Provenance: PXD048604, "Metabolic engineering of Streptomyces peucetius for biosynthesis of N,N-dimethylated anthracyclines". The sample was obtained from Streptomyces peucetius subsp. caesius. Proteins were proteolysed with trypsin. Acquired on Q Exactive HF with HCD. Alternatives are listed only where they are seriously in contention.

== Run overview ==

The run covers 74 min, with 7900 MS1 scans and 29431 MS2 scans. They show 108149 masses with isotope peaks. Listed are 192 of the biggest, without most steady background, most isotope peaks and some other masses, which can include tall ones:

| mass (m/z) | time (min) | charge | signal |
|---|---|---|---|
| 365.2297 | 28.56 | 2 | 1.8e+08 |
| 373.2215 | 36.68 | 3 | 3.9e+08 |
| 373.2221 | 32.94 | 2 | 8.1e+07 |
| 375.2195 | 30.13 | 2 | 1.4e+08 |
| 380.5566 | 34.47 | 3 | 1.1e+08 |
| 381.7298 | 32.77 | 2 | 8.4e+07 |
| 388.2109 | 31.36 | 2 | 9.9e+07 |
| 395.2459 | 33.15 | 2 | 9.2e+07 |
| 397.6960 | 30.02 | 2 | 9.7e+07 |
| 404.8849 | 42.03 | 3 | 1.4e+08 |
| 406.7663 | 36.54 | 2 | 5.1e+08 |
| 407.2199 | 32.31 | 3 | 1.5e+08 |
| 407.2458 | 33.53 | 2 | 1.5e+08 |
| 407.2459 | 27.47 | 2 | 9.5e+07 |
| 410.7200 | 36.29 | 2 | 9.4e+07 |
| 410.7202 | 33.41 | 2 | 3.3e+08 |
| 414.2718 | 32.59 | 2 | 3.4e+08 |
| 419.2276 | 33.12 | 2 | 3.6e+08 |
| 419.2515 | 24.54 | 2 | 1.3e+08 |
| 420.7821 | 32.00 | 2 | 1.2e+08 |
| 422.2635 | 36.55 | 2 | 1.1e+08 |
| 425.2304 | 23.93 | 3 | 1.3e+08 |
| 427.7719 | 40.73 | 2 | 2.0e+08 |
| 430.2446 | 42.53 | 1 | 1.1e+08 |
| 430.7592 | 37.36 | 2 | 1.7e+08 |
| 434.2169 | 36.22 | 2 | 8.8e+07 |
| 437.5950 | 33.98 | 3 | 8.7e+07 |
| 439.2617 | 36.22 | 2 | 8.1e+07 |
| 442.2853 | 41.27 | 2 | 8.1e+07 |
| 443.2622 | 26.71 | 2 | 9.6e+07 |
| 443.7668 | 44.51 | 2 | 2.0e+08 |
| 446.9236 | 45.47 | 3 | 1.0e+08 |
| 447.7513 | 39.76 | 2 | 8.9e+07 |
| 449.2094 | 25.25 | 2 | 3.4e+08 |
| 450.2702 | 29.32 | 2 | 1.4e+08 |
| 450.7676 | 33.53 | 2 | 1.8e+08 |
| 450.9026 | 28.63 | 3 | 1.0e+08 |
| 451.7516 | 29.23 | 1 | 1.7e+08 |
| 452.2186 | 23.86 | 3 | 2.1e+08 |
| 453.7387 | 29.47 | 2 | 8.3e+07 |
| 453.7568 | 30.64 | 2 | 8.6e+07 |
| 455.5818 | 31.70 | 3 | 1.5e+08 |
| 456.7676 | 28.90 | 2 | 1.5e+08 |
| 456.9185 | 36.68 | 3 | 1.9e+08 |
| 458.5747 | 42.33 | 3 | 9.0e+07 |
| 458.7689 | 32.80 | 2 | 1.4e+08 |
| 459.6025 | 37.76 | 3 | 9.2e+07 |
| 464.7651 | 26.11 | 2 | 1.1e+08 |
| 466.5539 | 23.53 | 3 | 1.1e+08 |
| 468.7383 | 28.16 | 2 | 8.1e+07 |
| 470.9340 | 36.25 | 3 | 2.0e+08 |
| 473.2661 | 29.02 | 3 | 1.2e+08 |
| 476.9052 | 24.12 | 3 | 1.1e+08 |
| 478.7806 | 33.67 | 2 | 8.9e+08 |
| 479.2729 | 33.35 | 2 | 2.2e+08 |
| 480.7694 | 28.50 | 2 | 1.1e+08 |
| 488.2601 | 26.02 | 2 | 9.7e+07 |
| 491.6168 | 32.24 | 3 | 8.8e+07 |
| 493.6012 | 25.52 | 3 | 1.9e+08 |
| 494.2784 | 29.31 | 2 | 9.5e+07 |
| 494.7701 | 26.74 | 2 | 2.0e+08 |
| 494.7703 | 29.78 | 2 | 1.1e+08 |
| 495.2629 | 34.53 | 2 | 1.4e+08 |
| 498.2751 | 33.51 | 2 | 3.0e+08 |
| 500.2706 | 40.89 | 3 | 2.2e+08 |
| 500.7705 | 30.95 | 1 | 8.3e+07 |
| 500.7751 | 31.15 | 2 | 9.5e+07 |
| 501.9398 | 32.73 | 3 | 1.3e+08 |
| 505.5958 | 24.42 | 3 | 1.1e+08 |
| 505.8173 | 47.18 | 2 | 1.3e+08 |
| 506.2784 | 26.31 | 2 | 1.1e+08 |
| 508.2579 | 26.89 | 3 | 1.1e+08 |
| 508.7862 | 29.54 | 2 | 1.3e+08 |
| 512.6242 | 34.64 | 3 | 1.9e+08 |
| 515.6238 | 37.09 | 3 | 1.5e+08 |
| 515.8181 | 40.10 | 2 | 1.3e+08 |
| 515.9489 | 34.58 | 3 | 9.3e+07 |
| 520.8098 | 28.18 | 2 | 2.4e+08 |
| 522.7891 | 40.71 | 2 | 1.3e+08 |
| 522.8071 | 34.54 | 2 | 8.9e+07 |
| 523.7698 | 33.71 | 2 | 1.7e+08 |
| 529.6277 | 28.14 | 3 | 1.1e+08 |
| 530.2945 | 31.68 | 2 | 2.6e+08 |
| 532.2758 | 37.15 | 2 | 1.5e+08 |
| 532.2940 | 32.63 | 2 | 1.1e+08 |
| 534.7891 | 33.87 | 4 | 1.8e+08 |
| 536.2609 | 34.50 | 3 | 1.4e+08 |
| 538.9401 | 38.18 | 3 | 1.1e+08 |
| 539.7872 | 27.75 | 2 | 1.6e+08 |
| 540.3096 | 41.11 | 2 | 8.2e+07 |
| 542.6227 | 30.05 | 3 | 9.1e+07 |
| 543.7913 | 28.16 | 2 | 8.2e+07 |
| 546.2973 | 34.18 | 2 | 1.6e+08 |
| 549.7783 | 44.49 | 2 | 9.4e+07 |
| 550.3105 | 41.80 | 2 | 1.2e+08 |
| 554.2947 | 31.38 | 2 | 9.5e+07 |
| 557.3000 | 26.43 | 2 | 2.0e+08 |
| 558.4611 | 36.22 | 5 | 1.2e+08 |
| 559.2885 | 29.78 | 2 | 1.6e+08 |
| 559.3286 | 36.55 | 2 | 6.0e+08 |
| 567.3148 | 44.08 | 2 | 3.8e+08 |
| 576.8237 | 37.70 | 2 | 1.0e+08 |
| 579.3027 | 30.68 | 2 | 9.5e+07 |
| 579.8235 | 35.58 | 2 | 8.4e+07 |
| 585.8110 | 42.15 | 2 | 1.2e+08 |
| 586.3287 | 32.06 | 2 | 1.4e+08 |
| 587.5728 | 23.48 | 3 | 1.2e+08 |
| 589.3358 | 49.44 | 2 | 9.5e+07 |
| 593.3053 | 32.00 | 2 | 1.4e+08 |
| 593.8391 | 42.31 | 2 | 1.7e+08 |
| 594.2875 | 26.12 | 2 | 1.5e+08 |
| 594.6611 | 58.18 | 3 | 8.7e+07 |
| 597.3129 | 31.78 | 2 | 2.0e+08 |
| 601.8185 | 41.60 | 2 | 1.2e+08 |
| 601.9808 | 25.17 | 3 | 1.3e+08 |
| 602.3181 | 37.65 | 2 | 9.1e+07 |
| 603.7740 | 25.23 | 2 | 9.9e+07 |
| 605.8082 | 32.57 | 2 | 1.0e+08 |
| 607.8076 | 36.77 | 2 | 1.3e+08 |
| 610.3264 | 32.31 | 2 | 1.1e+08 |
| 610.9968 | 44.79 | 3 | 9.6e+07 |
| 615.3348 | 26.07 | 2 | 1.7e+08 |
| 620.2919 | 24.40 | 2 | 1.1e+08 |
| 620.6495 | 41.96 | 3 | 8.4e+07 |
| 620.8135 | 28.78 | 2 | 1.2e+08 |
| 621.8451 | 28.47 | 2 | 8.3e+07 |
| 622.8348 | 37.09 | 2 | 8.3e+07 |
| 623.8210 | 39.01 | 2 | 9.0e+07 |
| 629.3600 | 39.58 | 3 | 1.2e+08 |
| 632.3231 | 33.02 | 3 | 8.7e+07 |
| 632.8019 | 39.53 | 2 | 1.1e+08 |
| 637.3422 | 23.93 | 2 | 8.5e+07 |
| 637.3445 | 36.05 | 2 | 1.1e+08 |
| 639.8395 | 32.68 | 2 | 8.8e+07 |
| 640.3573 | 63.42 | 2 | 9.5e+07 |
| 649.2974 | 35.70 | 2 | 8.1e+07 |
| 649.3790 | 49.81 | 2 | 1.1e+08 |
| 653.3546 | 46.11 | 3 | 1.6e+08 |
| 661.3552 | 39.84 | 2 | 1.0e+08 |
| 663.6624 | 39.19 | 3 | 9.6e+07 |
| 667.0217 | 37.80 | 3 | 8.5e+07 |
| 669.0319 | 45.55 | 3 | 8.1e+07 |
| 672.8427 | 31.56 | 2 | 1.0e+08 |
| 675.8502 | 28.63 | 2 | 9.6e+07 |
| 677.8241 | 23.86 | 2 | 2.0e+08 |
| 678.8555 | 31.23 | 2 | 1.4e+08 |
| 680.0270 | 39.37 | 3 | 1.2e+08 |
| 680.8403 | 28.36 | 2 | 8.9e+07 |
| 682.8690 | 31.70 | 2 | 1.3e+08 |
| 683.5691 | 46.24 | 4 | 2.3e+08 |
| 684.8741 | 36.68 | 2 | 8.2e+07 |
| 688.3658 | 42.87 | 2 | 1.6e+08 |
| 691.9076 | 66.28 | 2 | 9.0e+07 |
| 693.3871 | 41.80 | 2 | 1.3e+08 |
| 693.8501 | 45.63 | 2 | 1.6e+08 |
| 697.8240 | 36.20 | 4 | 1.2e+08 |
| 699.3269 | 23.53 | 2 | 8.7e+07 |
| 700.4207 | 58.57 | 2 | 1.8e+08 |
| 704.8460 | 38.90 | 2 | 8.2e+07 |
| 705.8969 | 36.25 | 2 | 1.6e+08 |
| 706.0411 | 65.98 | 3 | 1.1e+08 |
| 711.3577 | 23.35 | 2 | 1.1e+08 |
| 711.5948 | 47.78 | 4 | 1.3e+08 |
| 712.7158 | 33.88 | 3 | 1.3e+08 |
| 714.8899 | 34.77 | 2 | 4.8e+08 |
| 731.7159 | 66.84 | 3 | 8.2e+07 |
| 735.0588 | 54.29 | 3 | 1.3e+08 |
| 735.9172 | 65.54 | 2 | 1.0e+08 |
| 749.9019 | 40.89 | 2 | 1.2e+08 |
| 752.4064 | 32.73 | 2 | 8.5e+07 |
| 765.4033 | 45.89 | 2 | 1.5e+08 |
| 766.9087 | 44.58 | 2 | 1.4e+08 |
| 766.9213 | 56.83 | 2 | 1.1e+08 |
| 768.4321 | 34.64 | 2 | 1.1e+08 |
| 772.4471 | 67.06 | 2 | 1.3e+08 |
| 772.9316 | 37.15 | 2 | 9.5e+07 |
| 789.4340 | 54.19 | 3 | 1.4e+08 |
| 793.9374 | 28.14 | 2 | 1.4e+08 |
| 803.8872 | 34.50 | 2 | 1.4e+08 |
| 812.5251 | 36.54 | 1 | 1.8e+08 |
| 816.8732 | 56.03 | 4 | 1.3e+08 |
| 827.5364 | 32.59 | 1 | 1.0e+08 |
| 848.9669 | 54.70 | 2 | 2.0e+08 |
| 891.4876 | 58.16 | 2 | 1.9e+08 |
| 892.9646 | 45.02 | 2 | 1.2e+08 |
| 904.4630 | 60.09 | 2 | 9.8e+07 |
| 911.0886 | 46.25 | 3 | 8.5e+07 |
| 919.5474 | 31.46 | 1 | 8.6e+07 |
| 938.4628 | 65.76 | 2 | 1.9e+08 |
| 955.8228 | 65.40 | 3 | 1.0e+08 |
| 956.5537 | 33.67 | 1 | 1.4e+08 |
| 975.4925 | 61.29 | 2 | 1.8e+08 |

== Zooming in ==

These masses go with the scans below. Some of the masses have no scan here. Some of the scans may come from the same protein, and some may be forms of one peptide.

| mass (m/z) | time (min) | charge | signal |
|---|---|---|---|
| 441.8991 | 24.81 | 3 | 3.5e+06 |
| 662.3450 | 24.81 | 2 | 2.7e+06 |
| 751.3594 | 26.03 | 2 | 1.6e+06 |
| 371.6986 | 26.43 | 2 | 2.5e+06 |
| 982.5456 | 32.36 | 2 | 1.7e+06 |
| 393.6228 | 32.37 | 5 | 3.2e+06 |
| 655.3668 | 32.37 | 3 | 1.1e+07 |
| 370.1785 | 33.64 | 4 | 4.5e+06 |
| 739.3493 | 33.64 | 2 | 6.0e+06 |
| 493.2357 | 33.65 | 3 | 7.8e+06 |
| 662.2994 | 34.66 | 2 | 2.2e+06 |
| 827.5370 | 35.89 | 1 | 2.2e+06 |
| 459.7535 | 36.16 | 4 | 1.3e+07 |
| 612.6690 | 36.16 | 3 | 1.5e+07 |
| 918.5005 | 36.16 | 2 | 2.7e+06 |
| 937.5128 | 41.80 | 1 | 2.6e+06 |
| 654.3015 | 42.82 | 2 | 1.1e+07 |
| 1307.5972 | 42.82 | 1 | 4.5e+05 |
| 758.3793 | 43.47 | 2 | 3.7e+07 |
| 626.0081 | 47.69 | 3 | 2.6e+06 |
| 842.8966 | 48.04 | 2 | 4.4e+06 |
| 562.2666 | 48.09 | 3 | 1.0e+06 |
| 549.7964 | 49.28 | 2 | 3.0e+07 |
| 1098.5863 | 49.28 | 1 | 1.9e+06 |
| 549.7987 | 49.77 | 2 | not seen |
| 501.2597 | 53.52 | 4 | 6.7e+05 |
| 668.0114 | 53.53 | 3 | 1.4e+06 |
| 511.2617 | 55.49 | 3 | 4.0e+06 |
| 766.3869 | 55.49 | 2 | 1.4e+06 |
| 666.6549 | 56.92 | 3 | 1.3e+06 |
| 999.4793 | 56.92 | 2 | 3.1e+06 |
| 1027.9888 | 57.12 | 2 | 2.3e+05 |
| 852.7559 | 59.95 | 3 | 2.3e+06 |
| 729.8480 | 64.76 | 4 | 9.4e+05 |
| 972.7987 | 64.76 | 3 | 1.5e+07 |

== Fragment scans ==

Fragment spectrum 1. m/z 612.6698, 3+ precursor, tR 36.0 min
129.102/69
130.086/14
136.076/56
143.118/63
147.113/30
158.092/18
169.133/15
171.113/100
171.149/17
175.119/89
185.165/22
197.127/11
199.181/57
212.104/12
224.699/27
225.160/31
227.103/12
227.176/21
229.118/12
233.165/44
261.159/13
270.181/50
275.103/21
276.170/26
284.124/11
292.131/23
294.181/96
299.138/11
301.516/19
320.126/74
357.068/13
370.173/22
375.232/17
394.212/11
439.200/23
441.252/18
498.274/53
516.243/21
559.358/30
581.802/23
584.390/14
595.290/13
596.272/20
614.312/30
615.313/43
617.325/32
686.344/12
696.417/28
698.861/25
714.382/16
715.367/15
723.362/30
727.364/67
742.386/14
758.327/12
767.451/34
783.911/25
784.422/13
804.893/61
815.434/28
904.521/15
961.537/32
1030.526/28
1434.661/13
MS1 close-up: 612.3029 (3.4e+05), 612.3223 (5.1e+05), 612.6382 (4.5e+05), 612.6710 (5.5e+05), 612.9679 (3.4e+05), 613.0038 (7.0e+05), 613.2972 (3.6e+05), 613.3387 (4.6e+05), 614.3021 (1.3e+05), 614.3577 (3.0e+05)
Sequences that fit: {"VAVIGYGSQGHAHALSLR": "99%"}
Fragment assignments:
imm(Y): 136.08
a2: 143.12
y1-NH3: 158.09
b2: 171.11
y1: 175.12
b3: 270.18
y3: 375.23
y5: 559.36
y12^2+: 617.33
y6: 696.42
y13^2+: 698.86
y14^2+: 727.36
y7: 767.45
y15^2+: 783.91
y8: 904.52
y9: 961.54

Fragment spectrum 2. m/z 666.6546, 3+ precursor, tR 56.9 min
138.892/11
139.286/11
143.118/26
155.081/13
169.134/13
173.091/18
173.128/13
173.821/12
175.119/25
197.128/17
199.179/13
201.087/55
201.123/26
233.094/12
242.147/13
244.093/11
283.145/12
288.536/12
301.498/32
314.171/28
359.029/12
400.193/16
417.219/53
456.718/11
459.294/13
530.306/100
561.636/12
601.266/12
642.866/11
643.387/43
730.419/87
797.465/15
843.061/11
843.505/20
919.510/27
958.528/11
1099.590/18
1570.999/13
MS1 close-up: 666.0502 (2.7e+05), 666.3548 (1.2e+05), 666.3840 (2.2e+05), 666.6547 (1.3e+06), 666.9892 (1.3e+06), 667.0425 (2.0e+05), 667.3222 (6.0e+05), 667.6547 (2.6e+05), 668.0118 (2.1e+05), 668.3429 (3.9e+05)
Sequences that fit: {"AELFYDDDADLSIIQNR": "99%"}
Fragment assignments:
a2: 173.09
internal LS-CO: 173.13
y1: 175.12
b2: 201.09
internal LS: 201.12
internal IQ: 242.15
b3: 314.17
y3-NH3: 400.19
y3: 417.22
y4: 530.31
y5: 643.39
y6: 730.42
y7: 843.51
y8: 958.53

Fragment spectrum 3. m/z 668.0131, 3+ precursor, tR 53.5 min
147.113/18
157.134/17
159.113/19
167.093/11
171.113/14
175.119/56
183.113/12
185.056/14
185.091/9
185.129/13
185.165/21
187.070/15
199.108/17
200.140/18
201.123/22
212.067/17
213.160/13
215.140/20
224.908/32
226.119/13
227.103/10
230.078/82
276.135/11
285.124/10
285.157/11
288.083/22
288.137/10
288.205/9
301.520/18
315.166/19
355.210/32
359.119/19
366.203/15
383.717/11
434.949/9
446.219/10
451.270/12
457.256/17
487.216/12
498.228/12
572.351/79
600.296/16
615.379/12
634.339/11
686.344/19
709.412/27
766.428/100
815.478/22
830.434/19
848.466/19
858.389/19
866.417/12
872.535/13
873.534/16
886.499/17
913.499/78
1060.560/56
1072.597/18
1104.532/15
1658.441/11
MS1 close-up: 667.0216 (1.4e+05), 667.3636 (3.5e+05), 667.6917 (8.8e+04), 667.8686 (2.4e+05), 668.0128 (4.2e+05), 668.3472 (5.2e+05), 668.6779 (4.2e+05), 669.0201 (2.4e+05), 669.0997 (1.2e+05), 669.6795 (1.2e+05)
Sequences that fit: {"DNLKDGDALFFGHGLNIR": "99%"}
Fragment assignments:
internal AL-CO: 157.13
internal GL: 171.11
y1: 175.12
internal AL: 185.13
internal DA: 187.07
b2-H2O: 212.07
b2: 230.08
internal GLN: 285.16
internal DGD: 288.08
y2: 288.21
a3: 315.17
y6^2+: 355.21
internal DGDA: 359.12
y7^2+: 383.72
y8^2+: 457.26
y5: 572.35
y6: 709.41
y7: 766.43
y15^2+: 830.43
y8: 913.50
y9: 1060.56

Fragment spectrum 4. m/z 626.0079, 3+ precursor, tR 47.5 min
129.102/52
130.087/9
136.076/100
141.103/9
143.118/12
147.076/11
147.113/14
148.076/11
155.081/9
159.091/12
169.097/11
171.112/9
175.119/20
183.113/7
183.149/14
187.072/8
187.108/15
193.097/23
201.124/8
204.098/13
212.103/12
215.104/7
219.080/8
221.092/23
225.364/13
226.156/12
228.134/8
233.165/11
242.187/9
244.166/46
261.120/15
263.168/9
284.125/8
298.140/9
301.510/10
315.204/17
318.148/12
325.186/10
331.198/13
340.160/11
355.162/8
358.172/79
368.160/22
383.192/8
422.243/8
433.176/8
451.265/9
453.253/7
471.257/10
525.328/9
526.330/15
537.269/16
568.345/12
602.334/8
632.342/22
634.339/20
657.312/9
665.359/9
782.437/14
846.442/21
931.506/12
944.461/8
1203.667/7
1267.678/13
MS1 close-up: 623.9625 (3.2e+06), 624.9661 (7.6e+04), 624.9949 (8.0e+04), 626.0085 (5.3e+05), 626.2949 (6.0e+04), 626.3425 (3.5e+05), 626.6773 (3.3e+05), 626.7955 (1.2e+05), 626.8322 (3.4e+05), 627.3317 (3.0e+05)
Sequences that fit: {"YGFIKPPAGVDVAM(ox)VAPK": "99%"}
Fragment assignments:
y1-H2O: 129.10
y1-NH3: 130.09
imm(Y): 136.08
y1: 147.11
a2: 193.10
b2: 221.09
y2-H2O: 226.16
internal AGV: 228.13
y2: 244.17
y3: 315.20
internal VAM(ox): 318.15
internal PAGV: 325.19
b3: 368.16
internal PPAGV: 422.24
internal DVAM(ox): 433.18
internal PPAGVD: 537.27
y6-CH4SO: 568.35
y6: 632.34
y13^2+: 634.34
y8-CH4SO: 782.44
y8: 846.44
b9: 931.51
y13: 1267.68

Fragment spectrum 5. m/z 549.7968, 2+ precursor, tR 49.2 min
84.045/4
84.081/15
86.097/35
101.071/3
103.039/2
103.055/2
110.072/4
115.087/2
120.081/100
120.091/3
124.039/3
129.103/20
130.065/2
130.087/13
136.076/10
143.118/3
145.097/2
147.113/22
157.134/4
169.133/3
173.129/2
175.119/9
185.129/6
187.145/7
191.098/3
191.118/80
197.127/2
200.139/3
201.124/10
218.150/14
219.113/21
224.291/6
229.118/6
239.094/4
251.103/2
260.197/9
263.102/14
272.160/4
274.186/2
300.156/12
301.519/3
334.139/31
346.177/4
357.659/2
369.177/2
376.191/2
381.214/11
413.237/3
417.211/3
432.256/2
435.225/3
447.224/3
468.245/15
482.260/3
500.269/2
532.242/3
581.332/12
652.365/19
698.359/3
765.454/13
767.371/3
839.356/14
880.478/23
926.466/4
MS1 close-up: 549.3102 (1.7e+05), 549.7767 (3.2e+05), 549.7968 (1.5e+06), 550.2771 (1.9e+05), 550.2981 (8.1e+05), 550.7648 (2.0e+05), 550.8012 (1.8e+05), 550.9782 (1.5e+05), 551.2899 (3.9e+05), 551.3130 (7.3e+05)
Sequences that fit: {"AFDLALSYAK": "99%"}
Fragment assignments:
imm(K-NH3): 84.08
imm(L/I): 86.10
imm(F): 120.08
y1-H2O: 129.10
y1-NH3: 130.09
imm(Y): 136.08
y1: 147.11
internal LA-CO: 157.13
internal LA: 185.13
a2: 191.12
y2-H2O: 200.14
y2-NH3: 201.12
y2: 218.15
b2: 219.11
internal DL: 229.12
internal SY: 251.10
internal FD: 263.10
internal ALS: 272.16
internal DLA: 300.16
b3: 334.14
y3: 381.21
internal DLAL: 413.24
internal ALSY: 435.23
b4: 447.22
y4: 468.25
y5: 581.33
y6: 652.37
y7: 765.45
y8: 880.48

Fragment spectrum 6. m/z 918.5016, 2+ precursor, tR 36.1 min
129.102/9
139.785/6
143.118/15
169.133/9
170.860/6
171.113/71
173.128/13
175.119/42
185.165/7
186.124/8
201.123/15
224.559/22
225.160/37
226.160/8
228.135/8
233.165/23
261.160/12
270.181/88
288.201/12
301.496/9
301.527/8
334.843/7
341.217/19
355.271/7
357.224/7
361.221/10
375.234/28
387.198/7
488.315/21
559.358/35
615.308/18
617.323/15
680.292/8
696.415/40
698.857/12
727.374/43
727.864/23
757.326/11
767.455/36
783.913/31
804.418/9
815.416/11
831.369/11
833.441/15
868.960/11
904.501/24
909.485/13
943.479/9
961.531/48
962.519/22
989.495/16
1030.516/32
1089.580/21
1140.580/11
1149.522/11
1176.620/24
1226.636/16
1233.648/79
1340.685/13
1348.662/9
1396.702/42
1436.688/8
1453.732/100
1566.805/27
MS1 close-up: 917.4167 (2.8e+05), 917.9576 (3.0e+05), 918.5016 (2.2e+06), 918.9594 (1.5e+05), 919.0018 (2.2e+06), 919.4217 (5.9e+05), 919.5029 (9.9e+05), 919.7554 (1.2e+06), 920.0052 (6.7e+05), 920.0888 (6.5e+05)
The same neutral mass as scan 1, in a different charge state and at about the same time. Shared peaks include that scan's y6, y7, y8, y9, y12^2+, y13^2+, y14^2+ and y15^2+.
Sequences that fit: {"VAVIGYGSQGHAHALSLR": "99%"}
Fragment assignments:
a2: 143.12
b2: 171.11
internal LS-CO: 173.13
y1: 175.12
internal LS: 201.12
b3: 270.18
y2: 288.20
internal AVIG: 341.22
y3-H2O: 357.22
y3: 375.23
y4: 488.32
y5: 559.36
y12^2+: 617.32
y6: 696.42
y13^2+: 698.86
y14^2+: 727.37
y7: 767.46
y15^2+: 783.91
y16^2+: 833.44
y17^2+: 868.96
y8: 904.50
precursor-H2O^2+: 909.49
y9: 961.53
y10: 1089.58
b12: 1140.58
y11: 1176.62
y12: 1233.65
b14: 1348.66
y13: 1396.70
y14-NH3: 1436.69
y14: 1453.73
y15: 1566.81

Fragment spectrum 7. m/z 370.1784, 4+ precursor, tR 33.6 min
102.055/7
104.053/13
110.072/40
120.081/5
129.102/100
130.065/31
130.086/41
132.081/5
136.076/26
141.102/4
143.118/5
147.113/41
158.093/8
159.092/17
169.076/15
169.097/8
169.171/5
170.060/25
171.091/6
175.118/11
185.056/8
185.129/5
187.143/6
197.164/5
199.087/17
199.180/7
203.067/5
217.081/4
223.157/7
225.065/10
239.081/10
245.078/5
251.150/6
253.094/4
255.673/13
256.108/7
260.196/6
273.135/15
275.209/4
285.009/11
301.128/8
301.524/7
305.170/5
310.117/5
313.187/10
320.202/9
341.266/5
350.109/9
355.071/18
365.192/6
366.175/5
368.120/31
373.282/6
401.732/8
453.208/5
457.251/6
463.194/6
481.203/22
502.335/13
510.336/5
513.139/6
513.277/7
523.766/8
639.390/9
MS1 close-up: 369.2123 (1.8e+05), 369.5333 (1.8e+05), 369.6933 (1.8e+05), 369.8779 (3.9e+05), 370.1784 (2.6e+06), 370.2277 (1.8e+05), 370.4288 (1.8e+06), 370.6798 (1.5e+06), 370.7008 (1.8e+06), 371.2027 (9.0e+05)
Sequences that fit: {"NWMDEYHGGLKK": "99%"}
Fragment assignments:
imm(E): 102.06
imm(M): 104.05
imm(H): 110.07
y1-H2O: 129.10
y1-NH3: 130.09
imm(Y): 136.08
y1: 147.11
imm(W): 159.09
y4^2+: 223.16
a2: 273.14
y2: 275.21
b2: 301.13
y6^2+: 320.20
internal HGGL: 365.19
y7^2+: 401.73
y8-H2O^2+: 457.25
y5: 502.34
y9^2+: 523.77
y6: 639.39

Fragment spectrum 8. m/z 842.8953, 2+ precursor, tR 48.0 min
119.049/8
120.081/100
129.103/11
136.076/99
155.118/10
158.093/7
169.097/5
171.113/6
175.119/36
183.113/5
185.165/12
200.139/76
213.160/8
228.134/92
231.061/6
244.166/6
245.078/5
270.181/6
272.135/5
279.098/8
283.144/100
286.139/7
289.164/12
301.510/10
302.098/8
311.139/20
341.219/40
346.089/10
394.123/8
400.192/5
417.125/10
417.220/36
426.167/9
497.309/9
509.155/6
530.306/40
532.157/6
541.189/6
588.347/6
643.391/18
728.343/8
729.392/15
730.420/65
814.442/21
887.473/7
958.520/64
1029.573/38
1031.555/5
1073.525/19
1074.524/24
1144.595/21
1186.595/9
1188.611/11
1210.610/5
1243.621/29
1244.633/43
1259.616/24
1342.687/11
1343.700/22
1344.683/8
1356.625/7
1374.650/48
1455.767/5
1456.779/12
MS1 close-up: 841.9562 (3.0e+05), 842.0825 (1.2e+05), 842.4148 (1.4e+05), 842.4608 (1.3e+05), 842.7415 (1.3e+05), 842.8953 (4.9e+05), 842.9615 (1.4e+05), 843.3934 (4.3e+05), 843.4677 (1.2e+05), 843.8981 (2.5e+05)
Compared with scan 2, this peptide measures about 313.17 Da lighter. The peaks in common include scan 2's y1, y3, y4, y5, y6 and y8.
Sequences that fit: {"FYDDDADLSIIQNR": "99%"}
Fragment assignments:
imm(F): 120.08
imm(Y): 136.08
y1-NH3: 158.09
y1: 175.12
internal DD: 231.06
y2-NH3: 272.14
internal YD: 279.10
a2: 283.14
y2: 289.16
internal DDA: 302.10
b2: 311.14
internal DDD: 346.09
internal YDD: 394.12
y3-NH3: 400.19
internal DDDA: 417.13
y3: 417.22
b3: 426.17
internal YDDD: 509.16
y4: 530.31
b4: 541.19
y5: 643.39
y6: 730.42
y8: 958.52
y9: 1029.57
y10: 1144.60
y11: 1259.62
y12-H2O: 1356.63
y12: 1374.65

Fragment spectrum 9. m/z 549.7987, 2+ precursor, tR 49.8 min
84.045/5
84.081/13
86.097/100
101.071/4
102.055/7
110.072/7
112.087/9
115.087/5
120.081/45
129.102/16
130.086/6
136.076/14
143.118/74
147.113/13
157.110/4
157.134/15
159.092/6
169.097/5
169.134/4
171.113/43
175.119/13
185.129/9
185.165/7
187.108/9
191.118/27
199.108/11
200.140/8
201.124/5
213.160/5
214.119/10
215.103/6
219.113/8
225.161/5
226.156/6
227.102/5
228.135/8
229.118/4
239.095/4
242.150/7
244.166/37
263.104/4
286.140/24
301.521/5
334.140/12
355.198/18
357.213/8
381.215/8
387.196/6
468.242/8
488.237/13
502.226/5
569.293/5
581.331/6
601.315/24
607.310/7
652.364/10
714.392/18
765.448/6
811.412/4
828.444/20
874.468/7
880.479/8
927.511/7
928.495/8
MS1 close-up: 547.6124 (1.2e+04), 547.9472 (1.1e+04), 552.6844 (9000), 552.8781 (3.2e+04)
The same precursor as scan 5. The peaks in common include that scan's b3, y1, y3, y4, y5, y6, y7 and y8.
Sequences that fit: {"AFDLALSYAK": "99%"}
Fragment assignments:
imm(K-NH3): 84.08
imm(L/I): 86.10
imm(F): 120.08
y1-H2O: 129.10
y1-NH3: 130.09
imm(Y): 136.08
y1: 147.11
a2: 191.12
y2-H2O: 200.14
y2-NH3: 201.12
b2: 219.11
b3: 334.14
y3: 381.22
y4: 468.24
y5: 581.33
y6: 652.36
y7: 765.45
y8: 880.48

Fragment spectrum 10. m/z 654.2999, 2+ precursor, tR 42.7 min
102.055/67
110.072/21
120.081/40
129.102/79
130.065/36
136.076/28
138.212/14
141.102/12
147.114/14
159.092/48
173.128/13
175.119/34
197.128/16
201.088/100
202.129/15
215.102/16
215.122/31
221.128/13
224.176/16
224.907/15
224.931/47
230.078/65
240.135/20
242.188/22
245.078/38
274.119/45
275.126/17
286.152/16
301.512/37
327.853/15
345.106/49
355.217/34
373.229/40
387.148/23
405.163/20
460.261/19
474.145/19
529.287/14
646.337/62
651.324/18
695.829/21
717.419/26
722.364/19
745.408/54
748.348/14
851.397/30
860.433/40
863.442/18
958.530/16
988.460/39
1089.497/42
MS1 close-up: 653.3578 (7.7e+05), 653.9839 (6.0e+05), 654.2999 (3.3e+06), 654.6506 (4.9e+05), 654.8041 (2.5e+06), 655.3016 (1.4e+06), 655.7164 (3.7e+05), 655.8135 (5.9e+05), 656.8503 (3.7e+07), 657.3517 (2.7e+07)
Sequences that fit: {"KLMSWVDNDEA": "99%"}
Fragment assignments:
imm(E): 102.06
imm(W): 159.09
y2-H2O: 201.09
b2-H2O: 224.18
b2: 242.19
internal DND: 345.11
b3-H2O: 355.22
b3: 373.23
internal MSW-H2O: 387.15
internal MSW: 405.16
b4: 460.26
internal DNDE: 474.15
b5: 646.34
a6: 717.42
b6: 745.41
b7: 860.43
b9: 1089.50

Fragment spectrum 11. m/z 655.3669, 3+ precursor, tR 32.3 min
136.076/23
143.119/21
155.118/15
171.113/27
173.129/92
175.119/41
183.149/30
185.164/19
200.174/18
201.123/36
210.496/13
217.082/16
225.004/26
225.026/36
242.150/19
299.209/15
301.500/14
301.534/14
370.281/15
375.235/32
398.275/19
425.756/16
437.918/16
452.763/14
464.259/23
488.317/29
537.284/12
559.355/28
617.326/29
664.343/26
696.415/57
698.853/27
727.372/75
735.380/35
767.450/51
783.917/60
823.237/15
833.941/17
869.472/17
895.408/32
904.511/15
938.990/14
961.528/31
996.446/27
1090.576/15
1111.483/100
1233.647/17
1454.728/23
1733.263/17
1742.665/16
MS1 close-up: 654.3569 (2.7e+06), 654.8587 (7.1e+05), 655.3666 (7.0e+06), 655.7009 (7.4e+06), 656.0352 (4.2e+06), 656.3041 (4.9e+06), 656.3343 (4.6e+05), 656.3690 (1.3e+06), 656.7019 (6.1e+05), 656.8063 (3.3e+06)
Against scan 6, this peptide measures about 128.09 Da heavier. Shared peaks include that scan's y7, y8, y9, y12, y12^2+, y13^2+, y14^2+ and y15^2+. Shifted by that mass: that scan's b2 to 299.21 (b3 here), b3 to 398.28 (b4 here).
Sequences that fit: {"KVAVIGYGSQGHAHALSLR": "99%"}
Fragment assignments:
imm(Y): 136.08
internal VA-CO: 143.12
internal VA: 171.11
y1: 175.12
a2: 200.17
b3: 299.21
a4: 370.28
y3: 375.24
b4: 398.28
y8^2+: 452.76
y4: 488.32
y5: 559.36
y12^2+: 617.33
y6: 696.42
y13^2+: 698.85
y14^2+: 727.37
y7: 767.45
y15^2+: 783.92
y8: 904.51
y9: 961.53
y12: 1233.65
Likely co-fragmented peptide: TVDTC(cam)AAEFAAR, 2+, precursor 656.30. Ions: b2 201.12, y4 464.26, y6 664.34, y7 735.38, y8 895.41, y10 1111.48

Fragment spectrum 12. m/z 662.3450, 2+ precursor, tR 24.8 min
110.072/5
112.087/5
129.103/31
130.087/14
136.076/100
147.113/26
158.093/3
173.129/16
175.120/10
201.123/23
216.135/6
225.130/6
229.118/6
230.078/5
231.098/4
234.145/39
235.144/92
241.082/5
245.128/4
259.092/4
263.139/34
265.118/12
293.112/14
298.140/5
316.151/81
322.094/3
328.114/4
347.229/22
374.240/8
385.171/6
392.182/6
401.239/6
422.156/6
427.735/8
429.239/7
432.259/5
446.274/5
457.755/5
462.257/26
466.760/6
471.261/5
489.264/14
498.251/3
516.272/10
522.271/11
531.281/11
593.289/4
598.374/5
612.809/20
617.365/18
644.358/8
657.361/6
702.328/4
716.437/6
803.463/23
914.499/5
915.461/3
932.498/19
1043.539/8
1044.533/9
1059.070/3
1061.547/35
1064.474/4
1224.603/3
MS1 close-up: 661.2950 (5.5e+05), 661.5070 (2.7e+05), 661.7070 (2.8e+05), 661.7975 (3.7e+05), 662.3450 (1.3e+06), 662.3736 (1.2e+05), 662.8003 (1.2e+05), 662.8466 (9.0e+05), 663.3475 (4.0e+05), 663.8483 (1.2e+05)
Sequences that fit: {"VYEESVKDNLK": "99%"}
Fragment assignments:
y1-H2O: 129.10
y1-NH3: 130.09
imm(Y): 136.08
y1: 147.11
internal DN: 230.08
internal EE-CO: 231.10
a2: 235.14
internal EE-H2O: 241.08
b2-H2O: 245.13
internal EE: 259.09
b2: 263.14
internal YE-CO: 265.12
internal YE: 293.11
internal ESV-H2O: 298.14
internal ESV: 316.15
y3: 374.24
b3: 392.18
internal YEE: 422.16
y8-H2O^2+: 457.76
y8^2+: 466.76
y4-H2O: 471.26
y4: 489.26
y9-H2O^2+: 522.27
y9^2+: 531.28
y10^2+: 612.81
y5: 617.37
y6: 716.44
y7: 803.46
y8-H2O: 914.50
y8-NH3: 915.46
y8: 932.50
y9-H2O: 1043.54
y9-NH3: 1044.53
y9: 1061.55
b9: 1064.47
y10: 1224.60

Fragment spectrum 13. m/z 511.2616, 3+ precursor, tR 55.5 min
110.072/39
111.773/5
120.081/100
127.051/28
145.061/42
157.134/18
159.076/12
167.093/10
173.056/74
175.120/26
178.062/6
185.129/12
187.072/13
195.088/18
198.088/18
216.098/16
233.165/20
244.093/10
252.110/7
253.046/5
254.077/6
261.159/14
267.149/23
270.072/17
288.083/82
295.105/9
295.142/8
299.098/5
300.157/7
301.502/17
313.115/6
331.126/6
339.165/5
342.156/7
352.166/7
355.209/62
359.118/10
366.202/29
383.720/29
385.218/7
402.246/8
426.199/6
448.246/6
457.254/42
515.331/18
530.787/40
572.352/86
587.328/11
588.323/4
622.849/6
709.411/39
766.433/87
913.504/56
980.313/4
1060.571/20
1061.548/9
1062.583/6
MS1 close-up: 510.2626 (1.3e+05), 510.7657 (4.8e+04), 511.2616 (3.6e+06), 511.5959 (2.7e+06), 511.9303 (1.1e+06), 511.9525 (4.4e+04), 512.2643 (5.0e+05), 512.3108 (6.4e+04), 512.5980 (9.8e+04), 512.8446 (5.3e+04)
Compared with scan 3, this peptide measures about 470.25 Da lighter. Shared peaks include that scan's y5, y6, y6^2+, y7, y7^2+, y8, y8^2+ and y9.
Sequences that fit: {"DGDALFFGHGLNIR": "99%"}
Fragment assignments:
imm(H): 110.07
imm(F): 120.08
a2: 145.06
internal AL-CO: 157.13
internal DA-CO: 159.08
internal GH-CO: 167.09
b2: 173.06
y1: 175.12
internal AL: 185.13
internal DA: 187.07
internal GH: 195.09
internal LF-CO: 233.17
internal GDA: 244.09
internal GHG: 252.11
internal LF: 261.16
internal FF-CO: 267.15
b3-H2O: 270.07
b3: 288.08
internal FF: 295.14
internal DAL: 300.16
a4: 331.13
internal FGH: 342.16
internal FFG: 352.17
y6^2+: 355.21
b4: 359.12
y7^2+: 383.72
y3-NH3: 385.22
y3: 402.25
y8^2+: 457.25
y4: 515.33
y9^2+: 530.79
y5: 572.35
y10^2+: 587.33
y11^2+: 622.85
y6: 709.41
y7: 766.43
y8: 913.50
y9: 1060.57

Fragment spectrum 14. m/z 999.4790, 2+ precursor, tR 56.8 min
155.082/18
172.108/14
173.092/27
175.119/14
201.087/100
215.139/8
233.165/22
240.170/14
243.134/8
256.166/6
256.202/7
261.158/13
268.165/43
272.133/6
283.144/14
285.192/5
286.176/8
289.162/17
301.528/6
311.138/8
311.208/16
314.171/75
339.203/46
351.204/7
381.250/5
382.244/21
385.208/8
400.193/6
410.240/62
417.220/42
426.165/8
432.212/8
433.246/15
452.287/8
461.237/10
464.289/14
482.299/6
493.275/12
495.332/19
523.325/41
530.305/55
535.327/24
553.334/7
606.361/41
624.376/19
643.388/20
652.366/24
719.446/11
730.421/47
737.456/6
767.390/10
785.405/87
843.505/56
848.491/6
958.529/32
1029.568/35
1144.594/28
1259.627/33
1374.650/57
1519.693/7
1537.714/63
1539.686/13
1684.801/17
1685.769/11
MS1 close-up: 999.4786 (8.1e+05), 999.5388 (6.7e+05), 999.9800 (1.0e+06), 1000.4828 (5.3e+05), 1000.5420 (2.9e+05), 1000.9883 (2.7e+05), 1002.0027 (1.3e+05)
The same neutral mass as scan 2, at another charge and at about the same time. Recurring here: that scan's b3, y1, y3, y4, y5, y6, y7 and y8.
Sequences that fit: {"AELFYDDDADLSIIQNR": "99%"}
Fragment assignments:
a2: 173.09
y1: 175.12
b2: 201.09
internal EL-CO: 215.14
internal LF-CO: 233.17
internal EL: 243.13
internal LF: 261.16
y2-NH3: 272.13
internal FY-CO: 283.14
a3: 286.18
y2: 289.16
internal FY: 311.14
b3: 314.17
y3-NH3: 400.19
y3: 417.22
internal FYD: 426.17
a4: 433.25
b4: 461.24
y4: 530.31
y5: 643.39
y6: 730.42
y7: 843.51
y8: 958.53
y9: 1029.57
y10: 1144.59
y11: 1259.63
y12: 1374.65
y13-H2O: 1519.69
y13: 1537.71

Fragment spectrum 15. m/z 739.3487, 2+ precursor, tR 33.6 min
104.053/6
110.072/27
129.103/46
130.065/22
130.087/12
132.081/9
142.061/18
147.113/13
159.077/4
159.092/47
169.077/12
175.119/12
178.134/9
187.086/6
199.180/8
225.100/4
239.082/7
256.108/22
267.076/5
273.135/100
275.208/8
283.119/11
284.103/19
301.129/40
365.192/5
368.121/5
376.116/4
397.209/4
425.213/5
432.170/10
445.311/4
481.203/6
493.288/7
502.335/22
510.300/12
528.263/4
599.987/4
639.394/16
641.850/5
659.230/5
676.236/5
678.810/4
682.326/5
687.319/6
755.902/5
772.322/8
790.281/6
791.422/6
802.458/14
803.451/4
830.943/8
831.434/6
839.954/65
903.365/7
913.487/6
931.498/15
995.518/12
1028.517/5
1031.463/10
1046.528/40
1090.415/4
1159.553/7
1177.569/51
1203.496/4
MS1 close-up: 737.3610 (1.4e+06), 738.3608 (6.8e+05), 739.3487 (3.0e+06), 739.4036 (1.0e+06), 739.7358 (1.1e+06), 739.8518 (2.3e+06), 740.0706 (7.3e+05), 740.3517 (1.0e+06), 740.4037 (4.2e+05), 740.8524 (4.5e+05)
The same neutral mass as scan 7, in a different charge state and at about the same time. Recurring here: scan 7's b2, y1, y2, y5 and y6.
Sequences that fit: {"NWMDEYHGGLKK": "99%"}
Fragment assignments:
imm(M): 104.05
imm(H): 110.07
y1-H2O: 129.10
y1-NH3: 130.09
y1: 147.11
imm(W): 159.09
a2: 273.14
y2: 275.21
b2-H2O: 283.12
b2-NH3: 284.10
b2: 301.13
internal HGGL: 365.19
internal MDE: 376.12
b3: 432.17
y4: 445.31
y5: 502.34
y6: 639.39
b5: 676.24
y11^2+: 682.33
y7: 802.46
y8-H2O: 913.49
y8: 931.50
y9-H2O: 1028.52
y9: 1046.53
b9: 1090.42
y10-H2O: 1159.55
y10: 1177.57
b10: 1203.50

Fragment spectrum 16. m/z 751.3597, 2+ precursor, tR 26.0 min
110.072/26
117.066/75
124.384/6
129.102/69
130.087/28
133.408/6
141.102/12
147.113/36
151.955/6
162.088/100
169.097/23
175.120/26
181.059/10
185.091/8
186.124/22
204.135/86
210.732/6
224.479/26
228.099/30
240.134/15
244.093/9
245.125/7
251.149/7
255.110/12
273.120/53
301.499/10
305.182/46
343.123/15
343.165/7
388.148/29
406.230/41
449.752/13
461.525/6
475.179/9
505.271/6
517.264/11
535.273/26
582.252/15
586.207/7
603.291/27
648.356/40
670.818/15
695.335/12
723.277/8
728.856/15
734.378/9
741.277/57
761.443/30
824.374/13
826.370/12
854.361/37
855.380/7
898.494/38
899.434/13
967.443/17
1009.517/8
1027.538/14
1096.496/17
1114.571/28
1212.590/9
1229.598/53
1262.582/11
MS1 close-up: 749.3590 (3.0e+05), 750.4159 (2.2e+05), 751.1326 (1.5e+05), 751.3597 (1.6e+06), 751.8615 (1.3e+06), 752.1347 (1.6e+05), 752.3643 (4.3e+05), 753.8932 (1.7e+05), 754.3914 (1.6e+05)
Sequences that fit: {"(carb)-TQDSEHLLETTGK": "90%"}
Fragment assignments:
imm(H): 110.07
a1: 117.07
y1-H2O: 129.10
y1-NH3: 130.09
y1: 147.11
y2-H2O: 186.12
y2: 204.14
internal QD: 244.09
a2: 245.13
internal HL: 251.15
b2-H2O: 255.11
b2: 273.12
y3: 305.18
b3: 388.15
y4: 406.23
y8^2+: 449.75
b4: 475.18
y9-H2O^2+: 505.27
y5-H2O: 517.26
y5: 535.27
b5-H2O: 586.21
y6: 648.36
y12-NH3^2+: 670.82
b6-H2O: 723.28
b6: 741.28
y7: 761.44
a7: 826.37
b7: 854.36
y8: 898.49
b8: 967.44
y9-H2O: 1009.52
y9: 1027.54
b9: 1096.50
y10: 1114.57
y11-NH3: 1212.59
y11: 1229.60

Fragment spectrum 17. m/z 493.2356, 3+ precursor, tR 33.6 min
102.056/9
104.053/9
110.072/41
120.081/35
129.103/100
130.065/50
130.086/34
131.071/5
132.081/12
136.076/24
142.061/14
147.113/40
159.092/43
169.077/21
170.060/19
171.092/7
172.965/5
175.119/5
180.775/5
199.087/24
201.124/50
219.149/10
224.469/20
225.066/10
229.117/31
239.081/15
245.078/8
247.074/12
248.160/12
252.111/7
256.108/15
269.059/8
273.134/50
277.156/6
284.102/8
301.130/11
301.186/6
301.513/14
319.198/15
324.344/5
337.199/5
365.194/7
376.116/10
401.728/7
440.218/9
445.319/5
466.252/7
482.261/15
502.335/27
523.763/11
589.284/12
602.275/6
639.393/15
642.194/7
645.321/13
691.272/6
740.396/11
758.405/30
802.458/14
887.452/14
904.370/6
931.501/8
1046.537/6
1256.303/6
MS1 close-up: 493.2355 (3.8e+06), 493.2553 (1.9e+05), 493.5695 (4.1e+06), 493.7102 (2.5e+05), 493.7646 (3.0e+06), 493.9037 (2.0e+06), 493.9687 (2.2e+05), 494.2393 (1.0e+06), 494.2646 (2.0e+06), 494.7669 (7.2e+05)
The same neutral mass as scan 7, in a different charge state and at about the same time. Recurring here: that scan's b2, y1, y5, y6, y7^2+ and y9^2+.
Sequences that fit: {"NWMDEYHGGLKK": "99%"}
Fragment assignments:
imm(E): 102.06
imm(M): 104.05
imm(H): 110.07
y1-H2O: 129.10
y1-NH3: 130.09
imm(Y): 136.08
y1: 147.11
imm(W): 159.09
internal HGG: 252.11
a2: 273.13
b2-NH3: 284.10
b2: 301.13
internal HGGL: 365.19
internal MDE: 376.12
y7^2+: 401.73
y4: 445.32
y8^2+: 466.25
y5: 502.34
y9^2+: 523.76
y10^2+: 589.28
y6: 639.39
y7: 802.46
y8: 931.50
y9: 1046.54
Likely co-fragmented peptide: VELYYATK, 2+, precursor 493.76. Ions: b2 229.12, y2 248.16, y3 319.20, y4 482.26, y5 645.32, y6 758.41, y7 887.45

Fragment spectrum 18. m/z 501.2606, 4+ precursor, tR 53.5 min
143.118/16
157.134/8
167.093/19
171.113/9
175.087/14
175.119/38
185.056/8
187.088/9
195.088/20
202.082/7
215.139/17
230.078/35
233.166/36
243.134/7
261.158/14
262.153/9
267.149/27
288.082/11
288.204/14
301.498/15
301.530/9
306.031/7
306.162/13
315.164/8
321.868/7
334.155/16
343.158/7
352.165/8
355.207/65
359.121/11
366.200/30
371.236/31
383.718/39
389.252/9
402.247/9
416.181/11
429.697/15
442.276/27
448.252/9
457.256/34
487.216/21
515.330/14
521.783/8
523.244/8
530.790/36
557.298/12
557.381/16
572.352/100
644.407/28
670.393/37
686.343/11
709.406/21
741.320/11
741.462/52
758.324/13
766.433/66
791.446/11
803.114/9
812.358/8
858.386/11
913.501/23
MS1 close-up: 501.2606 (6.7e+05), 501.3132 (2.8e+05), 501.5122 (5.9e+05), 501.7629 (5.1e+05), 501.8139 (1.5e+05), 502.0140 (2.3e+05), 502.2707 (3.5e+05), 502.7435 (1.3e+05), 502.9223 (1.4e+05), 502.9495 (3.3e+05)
The same neutral mass as scan 3, at another charge and at about the same time. The peaks in common include that scan's y2, y5, y6, y6^2+, y7, y7^2+, y8 and y8^2+.
Sequences that fit: {"DNLKDGDALFFGHGLNIR": "99%"}
Fragment assignments:
internal GL-CO: 143.12
internal GH-CO: 167.09
internal GL: 171.11
y1: 175.12
internal GH: 195.09
a2: 202.08
b2: 230.08
internal LF-CO: 233.17
internal LF: 261.16
internal DGD: 288.08
y2: 288.20
a3: 315.16
b3: 343.16
internal FFG: 352.17
y6^2+: 355.21
internal DGDA: 359.12
y7^2+: 383.72
y3: 402.25
internal KDGD: 416.18
y8^2+: 457.26
y4: 515.33
y9^2+: 530.79
y5: 572.35
y6: 709.41
b7: 758.32
y7: 766.43
b8-NH3: 812.36
y8: 913.50

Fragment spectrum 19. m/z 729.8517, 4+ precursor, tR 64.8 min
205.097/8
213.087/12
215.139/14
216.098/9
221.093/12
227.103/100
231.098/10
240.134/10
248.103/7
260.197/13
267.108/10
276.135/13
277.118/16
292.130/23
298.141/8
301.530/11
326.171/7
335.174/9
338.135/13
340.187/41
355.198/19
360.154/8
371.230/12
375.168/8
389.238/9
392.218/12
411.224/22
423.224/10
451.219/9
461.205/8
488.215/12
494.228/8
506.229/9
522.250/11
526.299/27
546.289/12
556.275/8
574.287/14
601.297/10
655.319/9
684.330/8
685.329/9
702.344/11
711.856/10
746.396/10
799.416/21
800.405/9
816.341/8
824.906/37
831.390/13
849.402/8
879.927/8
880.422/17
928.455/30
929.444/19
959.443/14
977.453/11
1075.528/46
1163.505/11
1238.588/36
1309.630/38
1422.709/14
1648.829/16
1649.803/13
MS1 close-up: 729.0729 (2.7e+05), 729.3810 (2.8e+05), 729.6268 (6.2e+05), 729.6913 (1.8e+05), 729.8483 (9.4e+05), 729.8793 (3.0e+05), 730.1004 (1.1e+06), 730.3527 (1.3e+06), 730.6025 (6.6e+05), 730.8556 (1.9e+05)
Sequences that fit: {"AGFETLTEAGYQPEIAYFEC(cam)LHELK": "99%"}
Fragment assignments:
internal GF: 205.10
internal ET-H2O: 213.09
internal TL: 215.14
internal GY: 221.09
internal PE: 227.10
internal ET: 231.10
y2: 260.20
internal HE: 267.11
b3: 276.14
internal FE: 277.12
internal YQ: 292.13
internal PEI: 340.19
y3-H2O: 371.23
y3: 389.24
internal PEIA: 411.22
b5-H2O: 488.22
b5: 506.23
y4: 526.30
internal PEIAY: 574.29
b6-H2O: 601.30
y10^2+: 655.32
b7-H2O: 702.34
y11^2+: 711.86
y6: 799.42
y13^2+: 824.91
b8-H2O: 831.39
b8: 849.40
y14-H2O^2+: 879.93
y14-NH3^2+: 880.42
y7: 928.46
b10-H2O: 959.44
b10: 977.45
y8: 1075.53
y9: 1238.59
y10: 1309.63
y11: 1422.71
y13: 1648.83

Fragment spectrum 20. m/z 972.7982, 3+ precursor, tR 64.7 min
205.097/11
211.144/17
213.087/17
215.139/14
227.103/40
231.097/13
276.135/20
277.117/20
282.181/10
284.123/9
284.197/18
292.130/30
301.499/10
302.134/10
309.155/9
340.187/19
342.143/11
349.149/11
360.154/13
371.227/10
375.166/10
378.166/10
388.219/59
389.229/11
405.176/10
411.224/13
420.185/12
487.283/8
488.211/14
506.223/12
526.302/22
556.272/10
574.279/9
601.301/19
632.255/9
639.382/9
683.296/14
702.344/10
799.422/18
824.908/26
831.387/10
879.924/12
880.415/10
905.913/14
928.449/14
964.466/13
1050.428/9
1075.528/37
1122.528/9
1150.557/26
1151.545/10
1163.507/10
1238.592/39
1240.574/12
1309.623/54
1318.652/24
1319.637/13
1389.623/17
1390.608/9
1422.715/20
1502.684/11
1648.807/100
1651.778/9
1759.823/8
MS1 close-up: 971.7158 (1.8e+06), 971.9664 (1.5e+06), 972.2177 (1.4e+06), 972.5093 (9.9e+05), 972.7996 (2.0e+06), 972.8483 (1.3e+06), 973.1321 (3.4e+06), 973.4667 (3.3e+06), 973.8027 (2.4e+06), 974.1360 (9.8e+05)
Same neutral mass as scan 19, in a different charge state and at about the same time. Recurring here: that scan's y6, y7, y8, y9, y10, y11, y13 and y13^2+.
Sequences that fit: {"AGFETLTEAGYQPEIAYFEC(cam)LHELK": "99%"}
Fragment assignments:
internal GF: 205.10
internal ET-H2O: 213.09
internal TL: 215.14
internal PE: 227.10
internal ET: 231.10
b3: 276.14
internal FE: 277.12
internal TEA-H2O: 284.12
internal YQ: 292.13
internal TEA: 302.13
internal PEI: 340.19
internal GYQ: 349.15
internal FET-H2O: 360.15
y3-H2O: 371.23
internal FET: 378.17
b4: 405.18
internal PEIA: 411.22
internal AGYQ: 420.19
b5-H2O: 488.21
b5: 506.22
y4: 526.30
b6-H2O: 601.30
y5: 639.38
b7-H2O: 702.34
y6: 799.42
y13^2+: 824.91
b8-H2O: 831.39
y14-H2O^2+: 879.92
y14-NH3^2+: 880.42
y7: 928.45
y8: 1075.53
b11-H2O: 1122.53
y9: 1238.59
y10: 1309.62
y11: 1422.72
y13: 1648.81
y14-NH3: 1759.82

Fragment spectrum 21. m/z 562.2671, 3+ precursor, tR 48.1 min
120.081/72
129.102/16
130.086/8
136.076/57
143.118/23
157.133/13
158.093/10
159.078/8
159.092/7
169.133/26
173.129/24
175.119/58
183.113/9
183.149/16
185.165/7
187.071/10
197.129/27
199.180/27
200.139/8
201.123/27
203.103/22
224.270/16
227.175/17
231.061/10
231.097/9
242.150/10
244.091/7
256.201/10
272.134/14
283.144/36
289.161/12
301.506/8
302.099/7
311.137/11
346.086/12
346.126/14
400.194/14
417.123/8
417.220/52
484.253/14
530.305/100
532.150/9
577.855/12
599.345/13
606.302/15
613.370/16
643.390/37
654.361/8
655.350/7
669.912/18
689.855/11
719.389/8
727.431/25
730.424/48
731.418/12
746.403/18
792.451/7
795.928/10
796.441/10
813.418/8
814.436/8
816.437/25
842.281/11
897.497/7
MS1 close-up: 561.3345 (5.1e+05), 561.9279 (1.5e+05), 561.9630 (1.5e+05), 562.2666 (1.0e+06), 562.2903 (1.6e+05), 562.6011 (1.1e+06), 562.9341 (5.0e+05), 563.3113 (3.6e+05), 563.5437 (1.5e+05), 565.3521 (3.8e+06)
Same neutral mass as scan 8, at another charge and at about the same time. Shared peaks include that scan's b2, y1, y2, y3, y4, y5 and y6.
Sequences that fit: {"FYDDDADLSIIQNR": "99%"}
Fragment assignments:
imm(F): 120.08
imm(Y): 136.08
y1-NH3: 158.09
internal DA-CO: 159.08
internal LS-CO: 173.13
y1: 175.12
internal LS-H2O: 183.11
internal DA: 187.07
internal II-CO: 199.18
internal LS: 201.12
internal II: 227.18
internal DD: 231.06
internal IQ: 242.15
y2-NH3: 272.13
a2: 283.14
y2: 289.16
internal DDA: 302.10
b2: 311.14
internal DDD: 346.09
y3-NH3: 400.19
internal DDDA: 417.12
y3: 417.22
y4: 530.31
y5: 643.39
y6: 730.42
b7: 842.28

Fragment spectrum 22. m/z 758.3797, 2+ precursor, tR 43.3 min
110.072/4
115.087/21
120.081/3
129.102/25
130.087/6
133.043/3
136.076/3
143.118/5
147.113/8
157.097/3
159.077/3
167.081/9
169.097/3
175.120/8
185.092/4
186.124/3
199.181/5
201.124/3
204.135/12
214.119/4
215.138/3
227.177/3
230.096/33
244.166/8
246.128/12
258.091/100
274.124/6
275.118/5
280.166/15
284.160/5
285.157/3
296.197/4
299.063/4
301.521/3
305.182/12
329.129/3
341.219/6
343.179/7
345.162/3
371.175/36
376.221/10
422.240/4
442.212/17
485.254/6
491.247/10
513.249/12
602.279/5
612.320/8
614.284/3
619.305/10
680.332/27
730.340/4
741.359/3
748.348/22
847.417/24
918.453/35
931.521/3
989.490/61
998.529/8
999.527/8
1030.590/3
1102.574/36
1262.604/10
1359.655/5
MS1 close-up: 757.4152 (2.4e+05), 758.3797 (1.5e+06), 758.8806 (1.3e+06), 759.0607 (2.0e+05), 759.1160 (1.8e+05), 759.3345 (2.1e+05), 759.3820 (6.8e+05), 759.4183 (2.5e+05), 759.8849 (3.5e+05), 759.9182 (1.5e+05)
Sequences that fit: {"GVPC(cam)IAAVEQDATGK": "99%"}
Fragment assignments:
a2: 129.10
y1-NH3: 130.09
imm(C(cam)): 133.04
y1: 147.11
b2: 157.10
internal TG: 159.08
y2-H2O: 186.12
y2: 204.14
internal PC(cam)-CO: 230.10
internal C(cam)I-CO: 246.13
internal PC(cam): 258.09
internal C(cam)I: 274.12
y3: 305.18
internal C(cam)IA: 345.16
internal PC(cam)I: 371.18
y4: 376.22
internal PC(cam)IA: 442.21
y5: 491.25
internal PC(cam)IAA: 513.25
y6-NH3: 602.28
internal PC(cam)IAAV: 612.32
y6: 619.31
y13^2+: 680.33
y7-H2O: 730.34
y7: 748.35
y8: 847.42
y9: 918.45
y10: 989.49
y11: 1102.57
y12: 1262.60
y13: 1359.66

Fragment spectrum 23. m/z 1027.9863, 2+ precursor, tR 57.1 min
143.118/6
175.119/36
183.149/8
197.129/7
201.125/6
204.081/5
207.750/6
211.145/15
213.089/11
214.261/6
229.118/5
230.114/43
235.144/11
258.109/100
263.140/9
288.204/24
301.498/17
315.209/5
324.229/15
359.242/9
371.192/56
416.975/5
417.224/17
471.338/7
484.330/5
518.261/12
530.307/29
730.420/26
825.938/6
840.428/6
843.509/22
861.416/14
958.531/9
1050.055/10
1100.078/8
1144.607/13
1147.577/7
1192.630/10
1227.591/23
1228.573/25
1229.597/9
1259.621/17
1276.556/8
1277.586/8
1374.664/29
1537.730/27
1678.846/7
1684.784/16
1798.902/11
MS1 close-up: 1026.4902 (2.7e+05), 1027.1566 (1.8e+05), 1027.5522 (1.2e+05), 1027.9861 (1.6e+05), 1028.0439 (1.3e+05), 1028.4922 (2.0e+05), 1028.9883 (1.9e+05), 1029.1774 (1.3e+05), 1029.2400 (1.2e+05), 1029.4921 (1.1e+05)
Relative to scan 14, this peptide measures about 57.01 Da heavier. Shared peaks include scan 14's y4, y6, y7, y8, y10, y11, y12 and y13. Shifted by that mass: that scan's b2 to 258.11, b3 to 371.19, b4 to 518.26.
Sequences that fit: {"(cam)-AELFYDDDADLSIIQNR": "70%", "anything else": "30%"}
Fragment assignments:
y1: 175.12
internal LS: 201.13
internal DL: 229.12
a2: 230.11
b2: 258.11
b3: 371.19
y3: 417.22
b4: 518.26
y4: 530.31
y6: 730.42
y7: 843.51
y8: 958.53
y10: 1144.61
y11: 1259.62
y12: 1374.66
y13: 1537.73
y14: 1684.78

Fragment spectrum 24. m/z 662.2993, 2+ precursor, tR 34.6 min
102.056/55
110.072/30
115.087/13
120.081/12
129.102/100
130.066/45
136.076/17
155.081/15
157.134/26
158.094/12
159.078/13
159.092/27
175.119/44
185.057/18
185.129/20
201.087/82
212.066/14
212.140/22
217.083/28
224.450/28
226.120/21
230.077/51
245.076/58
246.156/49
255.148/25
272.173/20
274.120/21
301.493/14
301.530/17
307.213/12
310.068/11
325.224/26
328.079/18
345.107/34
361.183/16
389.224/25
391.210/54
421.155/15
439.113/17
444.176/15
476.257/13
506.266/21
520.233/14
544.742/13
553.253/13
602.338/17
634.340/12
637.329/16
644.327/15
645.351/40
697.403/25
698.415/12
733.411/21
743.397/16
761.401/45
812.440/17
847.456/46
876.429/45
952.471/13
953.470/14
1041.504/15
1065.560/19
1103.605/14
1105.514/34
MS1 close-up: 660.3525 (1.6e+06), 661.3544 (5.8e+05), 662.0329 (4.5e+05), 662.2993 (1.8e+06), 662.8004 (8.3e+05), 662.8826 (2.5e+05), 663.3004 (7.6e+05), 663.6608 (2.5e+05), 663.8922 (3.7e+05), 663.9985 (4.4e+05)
Against scan 10, this peptide measures about 16.00 Da heavier. Moved by the same mass: that scan's b3 to 389.22, b4 to 476.26, b6 to 761.40, b7 to 876.43, b9 to 1105.51.
Sequences that fit: {"KLM(ox)SWVDNDEA": "99%"}
Fragment assignments:
imm(E): 102.06
imm(W): 159.09
y2-H2O: 201.09
b3-CH4SO: 325.22
b3: 389.22
b4: 476.26
b9-NH3^2+: 544.74
b9^2+: 553.25
b5-H2O: 644.33
b6-CH4SO: 697.40
a6: 733.41
b6-H2O: 743.40
b6: 761.40
b7: 876.43
b9-CH4SO: 1041.50
b9: 1105.51

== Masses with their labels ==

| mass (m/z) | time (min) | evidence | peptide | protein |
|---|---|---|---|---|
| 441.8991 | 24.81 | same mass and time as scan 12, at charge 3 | VYEESVKDNLK | ilvC |
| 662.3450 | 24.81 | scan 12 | VYEESVKDNLK | ilvC |
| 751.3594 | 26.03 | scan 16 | (carb)-TQDSEHLLETTGK | ilvC |
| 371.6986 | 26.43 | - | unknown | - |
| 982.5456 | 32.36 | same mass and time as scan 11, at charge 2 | KVAVIGYGSQGHAHALSLR | ilvC |
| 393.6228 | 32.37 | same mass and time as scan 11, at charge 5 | KVAVIGYGSQGHAHALSLR | ilvC |
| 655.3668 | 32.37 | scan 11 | KVAVIGYGSQGHAHALSLR | ilvC |
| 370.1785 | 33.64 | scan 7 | NWMDEYHGGLKK | ilvC |
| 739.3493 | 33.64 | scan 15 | NWMDEYHGGLKK | ilvC |
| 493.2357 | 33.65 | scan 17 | NWMDEYHGGLKK | ilvC |
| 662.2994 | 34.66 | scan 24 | KLM(ox)SWVDNDEA | ilvC |
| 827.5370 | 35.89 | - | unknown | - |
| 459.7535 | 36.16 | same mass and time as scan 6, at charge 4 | VAVIGYGSQGHAHALSLR | ilvC |
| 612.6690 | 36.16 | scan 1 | VAVIGYGSQGHAHALSLR | ilvC |
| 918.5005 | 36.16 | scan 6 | VAVIGYGSQGHAHALSLR | ilvC |
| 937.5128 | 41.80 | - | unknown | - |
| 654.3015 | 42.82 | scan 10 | KLMSWVDNDEA | ilvC |
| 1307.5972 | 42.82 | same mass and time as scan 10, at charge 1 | KLMSWVDNDEA | ilvC |
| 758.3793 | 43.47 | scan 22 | GVPC(cam)IAAVEQDATGK | ilvC |
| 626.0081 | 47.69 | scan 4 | YGFIKPPAGVDVAM(ox)VAPK | ilvC |
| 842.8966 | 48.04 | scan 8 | FYDDDADLSIIQNR | ilvC |
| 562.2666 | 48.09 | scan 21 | FYDDDADLSIIQNR | ilvC |
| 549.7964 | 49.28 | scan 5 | AFDLALSYAK | ilvC |
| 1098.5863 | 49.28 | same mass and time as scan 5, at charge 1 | AFDLALSYAK | ilvC |
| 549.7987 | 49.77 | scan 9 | AFDLALSYAK | ilvC |
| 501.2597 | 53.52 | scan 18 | DNLKDGDALFFGHGLNIR | ilvC |
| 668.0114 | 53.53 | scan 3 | DNLKDGDALFFGHGLNIR | ilvC |
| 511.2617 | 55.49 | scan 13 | DGDALFFGHGLNIR | ilvC |
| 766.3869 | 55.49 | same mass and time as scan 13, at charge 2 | DGDALFFGHGLNIR | ilvC |
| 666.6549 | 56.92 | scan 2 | AELFYDDDADLSIIQNR | ilvC |
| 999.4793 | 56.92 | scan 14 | AELFYDDDADLSIIQNR | ilvC |
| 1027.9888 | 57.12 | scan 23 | (cam)-AELFYDDDADLSIIQNR (uncertain) | ilvC, if the peptide is right |
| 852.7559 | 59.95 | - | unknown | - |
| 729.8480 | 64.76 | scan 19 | AGFETLTEAGYQPEIAYFEC(cam)LHELK | ilvC |
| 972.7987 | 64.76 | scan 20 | AGFETLTEAGYQPEIAYFEC(cam)LHELK | ilvC |

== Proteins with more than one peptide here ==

- Scans 1, 2, 3, 4, 5, 6, 7, 8, 9, 10, 11, 12, 13, 14, 15, 16, 17, 18, 19, 20, 21, 22 and 24: 14 peptides of Ketol-acid reductoisomerase (NADP(+)) (ilvC, A0ABY6IF96). These scans cover residues 19-54, 106-148, 163-187, 226-250, 307-318, 324-336 and 340-350 of its 350 residues. Scan 23 may belong here too.